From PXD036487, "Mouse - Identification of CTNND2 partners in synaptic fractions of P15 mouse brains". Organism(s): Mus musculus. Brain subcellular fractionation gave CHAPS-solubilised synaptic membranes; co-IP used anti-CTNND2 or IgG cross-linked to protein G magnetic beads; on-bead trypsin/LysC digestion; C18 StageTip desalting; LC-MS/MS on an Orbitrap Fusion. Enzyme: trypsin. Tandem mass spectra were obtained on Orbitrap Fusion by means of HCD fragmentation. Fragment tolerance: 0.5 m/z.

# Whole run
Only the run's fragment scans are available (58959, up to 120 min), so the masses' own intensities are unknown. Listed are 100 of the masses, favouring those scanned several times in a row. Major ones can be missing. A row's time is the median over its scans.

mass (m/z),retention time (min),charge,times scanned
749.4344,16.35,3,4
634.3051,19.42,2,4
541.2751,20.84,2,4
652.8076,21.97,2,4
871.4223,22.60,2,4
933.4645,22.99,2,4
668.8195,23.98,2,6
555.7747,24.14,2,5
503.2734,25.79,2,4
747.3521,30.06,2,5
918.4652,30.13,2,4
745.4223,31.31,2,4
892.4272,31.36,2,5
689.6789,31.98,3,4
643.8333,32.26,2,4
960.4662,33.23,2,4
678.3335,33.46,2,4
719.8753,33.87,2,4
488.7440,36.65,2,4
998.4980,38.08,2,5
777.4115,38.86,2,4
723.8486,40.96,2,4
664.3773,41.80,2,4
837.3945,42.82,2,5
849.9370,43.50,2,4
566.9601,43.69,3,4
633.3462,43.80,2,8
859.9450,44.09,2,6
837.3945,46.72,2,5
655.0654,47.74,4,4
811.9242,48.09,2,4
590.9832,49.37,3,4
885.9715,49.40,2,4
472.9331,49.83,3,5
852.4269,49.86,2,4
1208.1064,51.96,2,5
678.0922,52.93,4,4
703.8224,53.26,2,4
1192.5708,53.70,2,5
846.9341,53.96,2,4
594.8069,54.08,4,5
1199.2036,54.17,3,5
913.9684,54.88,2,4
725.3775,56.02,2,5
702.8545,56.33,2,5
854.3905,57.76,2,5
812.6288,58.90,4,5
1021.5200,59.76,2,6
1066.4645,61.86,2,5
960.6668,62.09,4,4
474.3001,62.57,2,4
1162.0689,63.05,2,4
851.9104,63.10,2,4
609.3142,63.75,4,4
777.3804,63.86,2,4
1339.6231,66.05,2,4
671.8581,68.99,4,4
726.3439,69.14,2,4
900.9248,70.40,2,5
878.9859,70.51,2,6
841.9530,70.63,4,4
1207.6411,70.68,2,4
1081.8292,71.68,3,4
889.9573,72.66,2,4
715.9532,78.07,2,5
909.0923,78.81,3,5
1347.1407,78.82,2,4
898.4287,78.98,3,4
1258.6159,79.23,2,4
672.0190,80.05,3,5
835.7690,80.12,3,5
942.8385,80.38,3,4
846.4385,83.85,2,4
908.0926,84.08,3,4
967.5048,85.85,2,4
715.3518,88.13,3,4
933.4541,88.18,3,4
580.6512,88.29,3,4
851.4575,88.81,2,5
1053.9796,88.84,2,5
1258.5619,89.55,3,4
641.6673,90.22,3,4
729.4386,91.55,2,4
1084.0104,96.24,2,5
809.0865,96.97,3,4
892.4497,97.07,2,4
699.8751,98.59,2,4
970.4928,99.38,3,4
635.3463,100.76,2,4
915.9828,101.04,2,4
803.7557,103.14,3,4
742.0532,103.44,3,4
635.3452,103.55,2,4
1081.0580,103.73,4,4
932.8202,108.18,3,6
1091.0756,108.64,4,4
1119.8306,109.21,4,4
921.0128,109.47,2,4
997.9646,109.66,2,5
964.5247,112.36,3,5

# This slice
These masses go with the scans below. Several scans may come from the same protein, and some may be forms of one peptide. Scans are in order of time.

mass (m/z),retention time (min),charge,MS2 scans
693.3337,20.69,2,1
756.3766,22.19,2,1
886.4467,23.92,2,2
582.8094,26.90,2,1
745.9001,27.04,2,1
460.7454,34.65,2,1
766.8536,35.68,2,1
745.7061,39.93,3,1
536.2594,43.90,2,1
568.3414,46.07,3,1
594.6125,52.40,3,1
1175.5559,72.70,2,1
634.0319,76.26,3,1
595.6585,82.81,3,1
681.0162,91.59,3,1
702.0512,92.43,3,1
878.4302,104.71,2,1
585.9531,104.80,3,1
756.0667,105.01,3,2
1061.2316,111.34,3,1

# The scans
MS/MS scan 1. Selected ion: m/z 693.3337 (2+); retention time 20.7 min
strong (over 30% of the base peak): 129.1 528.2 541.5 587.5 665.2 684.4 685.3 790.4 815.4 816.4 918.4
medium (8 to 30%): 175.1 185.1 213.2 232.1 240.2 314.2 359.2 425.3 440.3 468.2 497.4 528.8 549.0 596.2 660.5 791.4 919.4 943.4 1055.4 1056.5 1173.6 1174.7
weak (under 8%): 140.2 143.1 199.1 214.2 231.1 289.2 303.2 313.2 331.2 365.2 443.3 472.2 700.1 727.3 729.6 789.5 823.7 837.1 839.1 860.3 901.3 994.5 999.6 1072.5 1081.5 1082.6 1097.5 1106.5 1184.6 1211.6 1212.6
Proposed peptides:
#1 SGSVHQMEQLNR (confidence 99%)
Assigned peaks:
  175.1 y1
  232.1 b3
  289.2 y2
  303.2 a4
  313.2 b4-H2O
  331.2 b4
  440.3 a5
  468.2 b5
  528.2 y8^2
  596.2 b6
  684.4 parent-H2O^2
  727.3 b7
  790.4 y6
  791.4 y6 13C
  901.3 y7-NH3
  918.4 y7
  919.4 y7 13C
  1055.4 y8
  1056.5 y8 13C
  1097.5 b10
  1211.6 b11

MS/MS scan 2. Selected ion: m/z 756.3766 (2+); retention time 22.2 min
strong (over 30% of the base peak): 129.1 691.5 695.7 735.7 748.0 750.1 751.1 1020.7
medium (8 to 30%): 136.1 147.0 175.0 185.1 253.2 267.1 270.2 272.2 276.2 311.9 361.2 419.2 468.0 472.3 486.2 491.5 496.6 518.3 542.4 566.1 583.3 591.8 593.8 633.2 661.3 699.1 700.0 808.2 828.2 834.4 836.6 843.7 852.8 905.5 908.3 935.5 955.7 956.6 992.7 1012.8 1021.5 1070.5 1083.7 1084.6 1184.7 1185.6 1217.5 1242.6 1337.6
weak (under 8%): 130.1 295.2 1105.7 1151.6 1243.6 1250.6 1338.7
Proposed peptides:
#1 LRSYSAGEASEVSR (confidence 99%)
Assigned peaks:
  136.1 immonium Y
  175.0 y1
  253.2 b2-NH3
  270.2 b2
  361.2 y3
  472.3 y4-H2O
  661.3 b6-NH3
  700.0 y13^2
  834.4 y8
  905.5 y9
  935.5 b9
  992.7 y10
  1151.6 b11
  1242.6 y12
  1243.6 y12 13C
  1250.6 b12
  1337.6 b13
  1338.7 b13 13C

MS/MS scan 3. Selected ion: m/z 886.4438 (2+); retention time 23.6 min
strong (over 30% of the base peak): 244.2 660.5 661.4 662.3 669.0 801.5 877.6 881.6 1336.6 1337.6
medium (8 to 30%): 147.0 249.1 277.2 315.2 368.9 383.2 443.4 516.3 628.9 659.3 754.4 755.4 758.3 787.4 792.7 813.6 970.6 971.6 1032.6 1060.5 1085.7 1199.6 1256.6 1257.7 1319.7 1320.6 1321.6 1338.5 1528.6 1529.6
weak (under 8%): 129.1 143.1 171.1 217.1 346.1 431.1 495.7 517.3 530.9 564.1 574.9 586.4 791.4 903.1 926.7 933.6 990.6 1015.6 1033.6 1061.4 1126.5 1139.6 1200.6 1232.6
Proposed peptides:
#1 AVSEEGNDSAGGAALKAPK (confidence 99%)
Assigned peaks:
  129.1 y1-H2O
  143.1 a2
  147.0 y1
  171.1 b2
  244.2 y2
  315.2 y3
  443.4 y4
  516.3 b5
  628.9 y14^2
  659.3 a7
  801.5 y17^2
  813.6 b18^2
  877.6 parent-H2O^2
  970.6 y11
  971.6 y11 13C
  1085.7 y12
  1199.6 y13
  1200.6 y13 13C
  1256.6 y14
  1257.7 y14 13C
  1528.6 b17
  1529.6 b17 13C

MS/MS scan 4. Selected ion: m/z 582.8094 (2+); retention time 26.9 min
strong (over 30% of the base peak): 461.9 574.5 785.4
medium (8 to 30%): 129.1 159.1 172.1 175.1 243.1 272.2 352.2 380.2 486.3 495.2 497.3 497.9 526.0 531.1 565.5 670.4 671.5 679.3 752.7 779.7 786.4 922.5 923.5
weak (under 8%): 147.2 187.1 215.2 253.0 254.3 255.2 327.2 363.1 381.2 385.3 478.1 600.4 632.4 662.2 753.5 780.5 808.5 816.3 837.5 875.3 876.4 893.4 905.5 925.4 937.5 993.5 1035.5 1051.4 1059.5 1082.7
Proposed peptides:
#1 NGAHDAITIPR (confidence 99%)
Assigned peaks:
  172.1 b2
  175.1 y1
  215.2 a3
  243.1 b3
  255.2 y2-NH3
  272.2 y2
  352.2 a4
  363.1 b4-NH3
  380.2 b4
  385.3 y3
  461.9 y8^2
  478.1 b5-NH3
  486.3 y4
  495.2 b5
  497.3 y9^2
  526.0 y10^2
  662.2 b7-NH3
  670.4 y6
  671.5 y6 13C
  679.3 b7
  785.4 y7
  786.4 y7 13C
  893.4 b9
  905.5 y8-NH3
  922.5 y8
  923.5 y8 13C
  993.5 y9

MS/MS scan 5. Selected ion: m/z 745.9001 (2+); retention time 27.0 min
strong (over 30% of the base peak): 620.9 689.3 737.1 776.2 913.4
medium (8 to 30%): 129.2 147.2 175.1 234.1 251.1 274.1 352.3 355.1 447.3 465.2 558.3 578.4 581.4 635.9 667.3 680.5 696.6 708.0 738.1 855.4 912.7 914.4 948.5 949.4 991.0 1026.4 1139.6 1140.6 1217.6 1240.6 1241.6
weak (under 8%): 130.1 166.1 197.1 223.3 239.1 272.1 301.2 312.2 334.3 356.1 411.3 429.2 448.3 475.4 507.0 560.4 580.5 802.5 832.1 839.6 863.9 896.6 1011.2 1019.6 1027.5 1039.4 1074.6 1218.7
Proposed peptides:
#1 IHTLLHSMPSAQR (confidence 99%)
Assigned peaks:
  175.1 y1
  234.1 b2-NH3
  251.1 b2
  352.3 b3
  447.3 b4-H2O
  465.2 b4
  558.3 y5
  560.4 b5-H2O
  578.4 b5
  620.9 y11^2
  680.5 y12-H2O^2
  689.3 y6
  737.1 parent-H2O^2
  776.2 y7
  802.5 b7
  913.4 y8
  914.4 y8 13C
  1026.4 y9
  1027.5 y9 13C
  1139.6 y10
  1240.6 y11
  1241.6 y11 13C

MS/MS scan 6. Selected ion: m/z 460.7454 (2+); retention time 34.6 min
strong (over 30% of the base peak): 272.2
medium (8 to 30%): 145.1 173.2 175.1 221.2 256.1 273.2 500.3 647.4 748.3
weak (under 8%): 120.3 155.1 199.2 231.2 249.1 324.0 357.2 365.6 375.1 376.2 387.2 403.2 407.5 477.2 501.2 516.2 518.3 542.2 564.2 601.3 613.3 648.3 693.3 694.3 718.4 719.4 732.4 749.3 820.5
Proposed peptides:
#1 ATTFIDPR (confidence 99%)
Assigned peaks:
  145.1 a2
  155.1 b2-H2O
  173.2 b2
  175.1 y1
  256.1 b3-H2O
  272.2 y2
  387.2 y3
  403.2 b4-H2O
  500.3 y4
  501.2 y4 13C
  647.4 y5
  648.3 y5 13C
  748.3 y6
  749.3 y6 13C

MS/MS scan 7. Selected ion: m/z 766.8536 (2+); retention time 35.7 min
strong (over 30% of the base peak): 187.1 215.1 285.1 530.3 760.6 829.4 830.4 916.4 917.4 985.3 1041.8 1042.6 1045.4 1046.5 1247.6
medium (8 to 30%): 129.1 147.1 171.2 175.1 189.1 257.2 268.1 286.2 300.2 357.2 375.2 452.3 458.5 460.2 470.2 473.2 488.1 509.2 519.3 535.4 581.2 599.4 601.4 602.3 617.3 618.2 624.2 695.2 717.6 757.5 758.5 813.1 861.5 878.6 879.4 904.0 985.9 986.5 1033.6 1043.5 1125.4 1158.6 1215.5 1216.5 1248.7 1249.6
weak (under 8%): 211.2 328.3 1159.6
Proposed peptides:
#1 STEGLESPMAGPSNR (confidence 99%)
Assigned peaks:
  171.2 b2-H2O
  175.1 y1
  189.1 b2
  300.2 b3-H2O
  357.2 b4-H2O
  375.2 b4
  460.2 a5
  470.2 b5-H2O
  473.2 y4
  488.1 b5
  530.3 y5
  599.4 b6-H2O or y12-H2O^2
  601.4 y6
  617.3 b6
  829.4 y8
  830.4 y8 13C
  916.4 y9
  917.4 y9 13C
  1045.4 y10
  1046.5 y10 13C
  1158.6 y11
  1159.6 y11 13C
  1215.5 y12

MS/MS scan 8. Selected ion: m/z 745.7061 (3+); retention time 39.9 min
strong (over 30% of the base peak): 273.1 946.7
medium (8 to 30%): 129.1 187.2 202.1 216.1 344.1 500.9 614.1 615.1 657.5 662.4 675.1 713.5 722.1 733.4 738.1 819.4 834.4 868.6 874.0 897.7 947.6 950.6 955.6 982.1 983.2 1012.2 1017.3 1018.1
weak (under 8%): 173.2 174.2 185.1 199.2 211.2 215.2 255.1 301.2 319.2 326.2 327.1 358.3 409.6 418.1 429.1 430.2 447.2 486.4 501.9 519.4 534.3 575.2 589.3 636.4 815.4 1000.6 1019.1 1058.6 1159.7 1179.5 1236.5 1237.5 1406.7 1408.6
Proposed peptides:
#1 NSAAPIFKGIGSEETAQSQGSR (confidence 99%)
Assigned peaks:
  174.2 a2
  185.1 b2-NH3
  202.1 b2
  255.1 b3-H2O
  273.1 b3
  301.2 y3-H2O
  319.2 y3
  326.2 b4-H2O
  344.1 b4
  447.2 y4
  534.3 y5
  662.4 y6
  675.1 y13^2
  733.4 y7
  834.4 y8
  868.6 b9-H2O
  897.7 y17^2
  946.7 y18^2
  982.1 y19^2
  1017.3 y20^2
  1179.5 y11
  1236.5 y12
  1237.5 y12 13C
  1406.7 y14

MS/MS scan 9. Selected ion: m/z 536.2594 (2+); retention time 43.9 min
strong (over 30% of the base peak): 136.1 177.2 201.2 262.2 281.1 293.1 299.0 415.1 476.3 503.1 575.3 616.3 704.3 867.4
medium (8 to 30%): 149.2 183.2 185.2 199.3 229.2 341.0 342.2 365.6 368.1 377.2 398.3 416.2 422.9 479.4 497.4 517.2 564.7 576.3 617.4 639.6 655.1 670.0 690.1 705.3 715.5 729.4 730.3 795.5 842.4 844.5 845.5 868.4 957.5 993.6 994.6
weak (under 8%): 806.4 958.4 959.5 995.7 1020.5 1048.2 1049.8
Proposed peptides:
#1 GFYEVVDSR (confidence 99%)
Assigned peaks:
  136.1 immonium Y
  177.2 a2
  262.2 y2
  368.1 b3
  377.2 y3
  476.3 y4
  497.4 b4
  575.3 y5
  576.3 y5 13C
  704.3 y6
  705.3 y6 13C
  867.4 y7
  868.4 y7 13C

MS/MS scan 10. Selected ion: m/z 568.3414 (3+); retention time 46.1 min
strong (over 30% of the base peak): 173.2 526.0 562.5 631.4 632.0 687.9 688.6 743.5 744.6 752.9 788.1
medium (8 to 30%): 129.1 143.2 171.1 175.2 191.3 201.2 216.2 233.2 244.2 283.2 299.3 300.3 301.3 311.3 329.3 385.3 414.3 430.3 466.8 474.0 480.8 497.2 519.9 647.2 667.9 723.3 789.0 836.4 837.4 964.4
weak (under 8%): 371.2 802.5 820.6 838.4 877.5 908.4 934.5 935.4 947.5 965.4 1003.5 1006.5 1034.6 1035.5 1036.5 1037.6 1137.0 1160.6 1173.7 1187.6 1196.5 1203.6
Proposed peptides:
#1 GASLLARPGHSLIAAIR (confidence 99%)
Assigned peaks:
  129.1 b2
  175.2 y1
  216.2 b3
  311.3 b4-H2O
  329.3 b4
  414.3 a5
  430.3 y4
  480.8 b10^2
  526.0 y15^3
  562.5 parent-H2O^3
  631.4 y12^2
  687.9 y13^2
  743.5 y7
  744.6 y14^2
  788.1 y15^2
  1034.6 y10
  1160.6 b12

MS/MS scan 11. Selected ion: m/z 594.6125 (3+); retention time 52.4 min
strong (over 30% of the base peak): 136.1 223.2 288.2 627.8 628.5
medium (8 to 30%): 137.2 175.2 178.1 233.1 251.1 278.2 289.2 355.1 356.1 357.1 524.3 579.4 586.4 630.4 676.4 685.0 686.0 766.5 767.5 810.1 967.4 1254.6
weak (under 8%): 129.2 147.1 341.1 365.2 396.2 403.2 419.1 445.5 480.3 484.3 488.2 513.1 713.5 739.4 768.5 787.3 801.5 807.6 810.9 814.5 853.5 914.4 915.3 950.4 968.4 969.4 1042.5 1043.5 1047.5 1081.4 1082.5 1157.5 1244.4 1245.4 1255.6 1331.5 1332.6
Proposed peptides:
#1 YSYNPDQFHNIDIR (confidence 99%)
Assigned peaks:
  136.1 immonium Y
  175.2 y1
  223.2 a2
  233.1 b2-H2O
  251.1 b2
  288.2 y2
  396.2 b3-H2O
  403.2 y3
  579.4 y9^2
  627.8 y10^2
  630.4 y5
  685.0 y11^2
  766.5 y12^2
  767.5 y6
  768.5 y6 13C
  810.1 y13^2
  914.4 y7
  915.3 y7 13C
  1042.5 y8
  1043.5 y8 13C
  1157.5 y9
  1254.6 y10
  1255.6 y10 13C

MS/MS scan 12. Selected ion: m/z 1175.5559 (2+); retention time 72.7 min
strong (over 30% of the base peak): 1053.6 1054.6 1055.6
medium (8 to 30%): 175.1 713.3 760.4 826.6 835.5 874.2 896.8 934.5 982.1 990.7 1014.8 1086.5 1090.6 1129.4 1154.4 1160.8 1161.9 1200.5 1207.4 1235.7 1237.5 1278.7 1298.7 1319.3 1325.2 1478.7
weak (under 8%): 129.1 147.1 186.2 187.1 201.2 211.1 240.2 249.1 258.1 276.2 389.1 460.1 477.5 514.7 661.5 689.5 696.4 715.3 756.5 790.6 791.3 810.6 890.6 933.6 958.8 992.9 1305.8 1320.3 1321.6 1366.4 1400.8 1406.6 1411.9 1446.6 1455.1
Proposed peptides:
#1 M[Oxidation]TQGNGTEVTDFYLLGFGVER (confidence 90%)
Assigned peaks:
  175.1 y1
  249.1 b2
  460.1 y4
  689.5 b7-NH3
  760.4 y7-NH3
  835.5 b8
  890.6 y8
  934.5 b9
  1053.6 y9
  1200.5 y10
  1298.7 y11-NH3

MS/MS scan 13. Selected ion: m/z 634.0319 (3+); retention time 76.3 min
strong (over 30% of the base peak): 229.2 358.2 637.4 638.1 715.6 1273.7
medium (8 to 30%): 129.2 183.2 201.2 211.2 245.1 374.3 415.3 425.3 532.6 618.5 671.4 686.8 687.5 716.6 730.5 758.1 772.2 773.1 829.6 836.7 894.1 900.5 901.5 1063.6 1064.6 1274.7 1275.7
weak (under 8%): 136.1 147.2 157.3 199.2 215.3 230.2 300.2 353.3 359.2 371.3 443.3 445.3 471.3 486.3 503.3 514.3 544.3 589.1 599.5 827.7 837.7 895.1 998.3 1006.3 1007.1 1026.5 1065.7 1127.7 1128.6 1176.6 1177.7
Proposed peptides:
#1 LDELGVPLYAVVKEQVK (confidence 99%)
Assigned peaks:
  129.2 y1-H2O
  136.1 immonium Y
  147.2 y1
  201.2 a2
  229.2 b2
  358.2 b3
  359.2 b3 13C
  374.3 y3
  415.3 y7^2
  425.3 y11^3
  443.3 a4
  471.3 b4
  486.3 y4-NH3
  503.3 y4
  532.6 y9^2
  589.1 y10^2
  637.4 y11^2
  686.8 y12^2
  715.6 y13^2
  730.5 y6
  772.2 y14^2
  829.6 y7
  836.7 y15^2
  894.1 y16^2
  900.5 y8
  901.5 y8 13C
  1063.6 y9
  1064.6 y9 13C
  1176.6 y10
  1177.7 y10 13C
  1273.7 y11
  1274.7 y11 13C

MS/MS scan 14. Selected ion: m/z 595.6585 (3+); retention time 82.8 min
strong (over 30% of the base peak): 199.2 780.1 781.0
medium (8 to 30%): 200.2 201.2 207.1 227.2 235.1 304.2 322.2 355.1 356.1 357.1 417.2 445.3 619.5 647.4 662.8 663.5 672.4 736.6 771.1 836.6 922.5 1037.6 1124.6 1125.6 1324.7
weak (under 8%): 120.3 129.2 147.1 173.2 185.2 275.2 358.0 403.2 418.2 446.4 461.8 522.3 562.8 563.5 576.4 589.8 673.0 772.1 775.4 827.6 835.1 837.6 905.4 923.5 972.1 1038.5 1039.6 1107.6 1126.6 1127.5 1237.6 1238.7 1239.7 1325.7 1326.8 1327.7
Proposed peptides:
#1 LISFSLSDFQAMGLKK (confidence 99%)
Assigned peaks:
  147.1 y1
  199.2 a2
  227.2 b2
  275.2 y2
  445.3 y4
  446.4 y4 13C
  461.8 y8^2
  562.8 y10^2
  576.4 y5
  589.8 parent-H2O^3
  619.5 y11^2
  647.4 y6
  662.8 y12^2
  736.6 y13^2
  771.1 y14-H2O^2
  775.4 y7
  780.1 y14^2
  836.6 y15^2
  922.5 y8
  923.5 y8 13C
  1037.6 y9
  1038.5 y9 13C
  1107.6 y10-NH3
  1124.6 y10
  1125.6 y10 13C
  1237.6 y11
  1238.7 y11 13C
  1324.7 y12
  1325.7 y12 13C

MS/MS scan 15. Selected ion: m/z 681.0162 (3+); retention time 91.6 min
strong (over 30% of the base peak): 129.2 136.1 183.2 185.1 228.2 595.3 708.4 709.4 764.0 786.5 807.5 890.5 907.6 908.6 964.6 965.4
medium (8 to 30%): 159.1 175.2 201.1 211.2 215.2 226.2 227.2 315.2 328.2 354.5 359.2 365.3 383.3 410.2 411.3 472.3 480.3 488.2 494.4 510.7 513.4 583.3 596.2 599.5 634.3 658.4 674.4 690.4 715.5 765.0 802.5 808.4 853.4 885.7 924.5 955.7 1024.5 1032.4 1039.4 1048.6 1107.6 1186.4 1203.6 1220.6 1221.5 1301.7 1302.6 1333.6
Proposed peptides:
#1 INSLSPKDFDCIITEFAK (confidence 99%)
Assigned peaks:
  129.2 y1-H2O
  183.2 y3^2
  201.1 y2-NH3
  211.2 b2-NH3
  228.2 b2
  315.2 b3
  365.3 y3
  410.2 b4-H2O
  494.4 y4
  595.3 y5
  596.2 y5 13C
  658.4 b12-H2O^2
  690.4 y6-H2O
  708.4 y6
  709.4 y6 13C
  764.0 y13^2
  807.5 y14^2
  907.6 y16^2
  924.5 y8
  955.7 y17-H2O^2
  964.6 y17^2
  1039.4 y9
  1186.4 y10
  1220.6 b11
  1221.5 b11 13C
  1301.7 y11
  1302.6 y11 13C
  1333.6 b12

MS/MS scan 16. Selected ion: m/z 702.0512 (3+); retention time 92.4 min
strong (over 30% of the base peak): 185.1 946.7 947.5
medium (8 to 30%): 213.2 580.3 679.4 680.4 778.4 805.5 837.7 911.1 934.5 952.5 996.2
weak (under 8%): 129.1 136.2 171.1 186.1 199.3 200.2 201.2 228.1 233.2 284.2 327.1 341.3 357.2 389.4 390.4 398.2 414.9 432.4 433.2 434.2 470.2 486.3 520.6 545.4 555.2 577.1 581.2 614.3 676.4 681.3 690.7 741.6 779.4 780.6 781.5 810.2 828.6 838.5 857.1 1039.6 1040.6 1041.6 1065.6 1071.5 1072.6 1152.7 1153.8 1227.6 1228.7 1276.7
Proposed peptides:
#1 IVAFLRQPNIFEMLQER (confidence 99%)
Assigned peaks:
  185.1 a2
  213.2 b2
  284.2 b3
  414.9 b7^2
  432.4 y3
  545.4 y4
  676.4 y5
  780.6 b13^2
  805.5 y6
  828.6 b7
  837.7 y13^2
  911.1 y14^2
  934.5 y7-H2O
  946.7 y15^2
  952.5 y7
  996.2 y16^2
  1039.6 b9
  1040.6 b9 13C
  1065.6 y8
  1152.7 b10
  1276.7 y10

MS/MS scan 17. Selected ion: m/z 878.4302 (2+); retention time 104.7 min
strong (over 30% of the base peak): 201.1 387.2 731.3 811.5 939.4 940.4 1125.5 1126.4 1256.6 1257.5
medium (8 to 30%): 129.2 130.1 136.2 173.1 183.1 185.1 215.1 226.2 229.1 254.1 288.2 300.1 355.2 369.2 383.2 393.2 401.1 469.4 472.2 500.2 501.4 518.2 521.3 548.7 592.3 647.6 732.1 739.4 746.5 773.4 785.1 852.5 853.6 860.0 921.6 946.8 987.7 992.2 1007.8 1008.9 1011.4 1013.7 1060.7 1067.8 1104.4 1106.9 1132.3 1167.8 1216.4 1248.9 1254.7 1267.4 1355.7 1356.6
Proposed peptides:
#1 ISAEVMWSLFAQDMK (confidence 99%)
Assigned peaks:
  129.2 y1-H2O
  173.1 a2
  183.1 b2-H2O
  201.1 b2
  254.1 b3-H2O
  383.2 b4-H2O
  393.2 y3
  401.1 b4
  472.2 a5
  500.2 b5
  521.3 y4
  592.3 y5
  739.4 y6
  852.5 y7
  939.4 y8
  940.4 y8 13C
  1125.5 y9
  1126.4 y9 13C
  1256.6 y10
  1257.5 y10 13C
  1355.7 y11
  1356.6 y11 13C

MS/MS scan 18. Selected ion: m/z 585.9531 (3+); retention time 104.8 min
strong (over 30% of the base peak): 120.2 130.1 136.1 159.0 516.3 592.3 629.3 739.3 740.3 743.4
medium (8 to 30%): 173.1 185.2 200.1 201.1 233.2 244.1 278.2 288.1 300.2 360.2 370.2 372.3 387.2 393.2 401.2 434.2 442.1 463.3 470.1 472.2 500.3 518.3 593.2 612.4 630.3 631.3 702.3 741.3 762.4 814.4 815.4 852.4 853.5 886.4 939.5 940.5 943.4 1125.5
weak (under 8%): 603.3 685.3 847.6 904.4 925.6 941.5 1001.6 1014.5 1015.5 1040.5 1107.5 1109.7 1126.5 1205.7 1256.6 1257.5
The same neutral mass as scan 17, in a different charge state and at about the same time. Shared peaks include scan 17's b5, y3, y5, y6, y7, y8, y9 and y10.
Proposed peptides:
#1 ISAEVMWSLFAQDMK (confidence 99%)
Assigned peaks:
  120.2 immonium F
  130.1 y1-NH3
  159.0 immonium W
  173.1 a2
  201.1 b2
  244.1 a3
  278.2 y2
  370.2 y6^2
  393.2 y3
  401.2 b4
  470.1 y8^2
  472.2 a5
  500.3 b5
  592.3 y5
  593.2 y5 13C
  603.3 a6
  631.3 b6
  739.3 y6
  740.3 y6 13C
  852.4 y7
  853.5 y7 13C
  886.4 b8-H2O
  904.4 b8
  939.5 y8
  940.5 y8 13C
  1107.5 y9-H2O
  1125.5 y9
  1126.5 y9 13C
  1256.6 y10
  1257.5 y10 13C

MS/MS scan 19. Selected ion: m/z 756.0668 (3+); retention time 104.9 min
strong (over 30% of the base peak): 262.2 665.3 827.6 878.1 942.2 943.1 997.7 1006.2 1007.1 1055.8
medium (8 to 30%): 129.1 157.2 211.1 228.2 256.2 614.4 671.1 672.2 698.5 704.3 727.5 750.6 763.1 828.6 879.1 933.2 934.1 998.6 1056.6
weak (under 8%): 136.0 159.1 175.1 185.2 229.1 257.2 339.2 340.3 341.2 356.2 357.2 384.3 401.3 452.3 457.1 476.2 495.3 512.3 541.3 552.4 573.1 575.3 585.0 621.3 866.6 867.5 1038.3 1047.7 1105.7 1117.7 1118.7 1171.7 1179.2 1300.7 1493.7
Compared with scan 9, this peptide measures about 1194.67 Da heavier. The peaks in common include scan 9's y2, y4, y5, y6 and y7.
Proposed peptides:
#1 GVVQQTEALLRGFYEVVDSR (confidence 99%)
Assigned peaks:
  129.1 a2
  136.0 immonium Y
  157.2 b2
  175.1 y1
  228.2 a3
  256.2 b3
  262.2 y2
  384.3 b4
  476.2 y4
  495.3 b5-NH3
  512.3 b5
  575.3 y5
  614.4 y10^2
  671.1 y11^2
  704.3 y6
  727.5 y12^2
  763.1 y13^2
  827.6 y14^2
  867.5 y7
  878.1 y15^2
  933.2 y16-H2O^2
  942.2 y16^2
  1006.2 y17^2
  1055.8 y18^2

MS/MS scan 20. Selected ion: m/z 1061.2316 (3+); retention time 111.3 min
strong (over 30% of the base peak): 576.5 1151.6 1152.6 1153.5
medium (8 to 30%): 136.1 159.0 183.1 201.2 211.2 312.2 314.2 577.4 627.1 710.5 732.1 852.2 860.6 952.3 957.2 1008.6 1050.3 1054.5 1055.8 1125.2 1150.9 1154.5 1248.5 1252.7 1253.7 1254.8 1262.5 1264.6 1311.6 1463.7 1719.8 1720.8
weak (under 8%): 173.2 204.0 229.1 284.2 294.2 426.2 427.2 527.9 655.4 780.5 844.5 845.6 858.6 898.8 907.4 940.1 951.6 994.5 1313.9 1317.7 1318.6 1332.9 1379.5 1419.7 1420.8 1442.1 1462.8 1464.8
Proposed peptides:
#1 SLLLEVIELHANSWNPLTPPITQYYNR (confidence 99%)
Assigned peaks:
  136.1 immonium Y
  159.0 immonium W
  173.2 a2
  183.1 b2-H2O
  201.2 b2
  314.2 b3
  427.2 b4
  527.9 y8^2
  576.5 y9^2
  627.1 y10^2
  655.4 b6
  710.5 b13^2
  732.1 y12^2
  844.5 y6
  860.6 b15^2
  994.5 y25^3
  1054.5 y8
  1151.6 y9
  1152.6 y9 13C
  1252.7 y10
  1253.7 y10 13C
  1264.6 y21^2
  1313.9 y22^2
  1419.7 b13
  1420.8 b13 13C
  1462.8 y12
  1719.8 b15
  1720.8 b15 13C

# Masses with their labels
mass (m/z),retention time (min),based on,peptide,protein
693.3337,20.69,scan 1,SGSVHQMEQLNR,Hecw1
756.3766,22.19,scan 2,LRSYSAGEASEVSR,Hecw1
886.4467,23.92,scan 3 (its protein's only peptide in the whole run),AVSEEGNDSAGGAALKAPK,Pde4d (rests on one peptide)
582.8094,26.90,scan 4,NGAHDAITIPR,Hecw1
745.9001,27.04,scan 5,IHTLLHSMPSAQR,Hecw1
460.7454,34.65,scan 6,ATTFIDPR,Hecw1
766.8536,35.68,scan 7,STEGLESPMAGPSNR,Hecw1
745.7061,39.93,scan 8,NSAAPIFKGIGSEETAQSQGSR,Hecw1
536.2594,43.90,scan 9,GFYEVVDSR,Hecw1
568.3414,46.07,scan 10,GASLLARPGHSLIAAIR,Hecw1
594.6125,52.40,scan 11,YSYNPDQFHNIDIR,Hecw1
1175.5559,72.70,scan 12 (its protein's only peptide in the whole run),M[Oxidation]TQGNGTEVTDFYLLGFGVER,Or5ak24 (rests on one peptide)
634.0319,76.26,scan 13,LDELGVPLYAVVKEQVK,Prxl2a
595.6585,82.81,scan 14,LISFSLSDFQAMGLKK,Hecw1
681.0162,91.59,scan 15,INSLSPKDFDCIITEFAK,Lgi1
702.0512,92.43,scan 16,IVAFLRQPNIFEMLQER,Hecw1
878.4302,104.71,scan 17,ISAEVMWSLFAQDMK,Unc13a
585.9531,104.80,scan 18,ISAEVMWSLFAQDMK,Unc13a
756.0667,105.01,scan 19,GVVQQTEALLRGFYEVVDSR,Hecw1
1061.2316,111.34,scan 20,SLLLEVIELHANSWNPLTPPITQYYNR,Ctif

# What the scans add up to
- Scans 1, 2, 4, 5, 6, 7, 8, 9, 10, 11, 14, 16 and 19: 13 peptides of E3 ubiquitin-protein ligase HECW1 (Hecw1, Q8K4P8). These scans cover residues 41-65, 181-202, 204-219, 564-576, 780-794, 869-880, 1041-1048, 1069-1082, 1085-1101, 1117-1133 and 1449-1468 of its 1604 residues.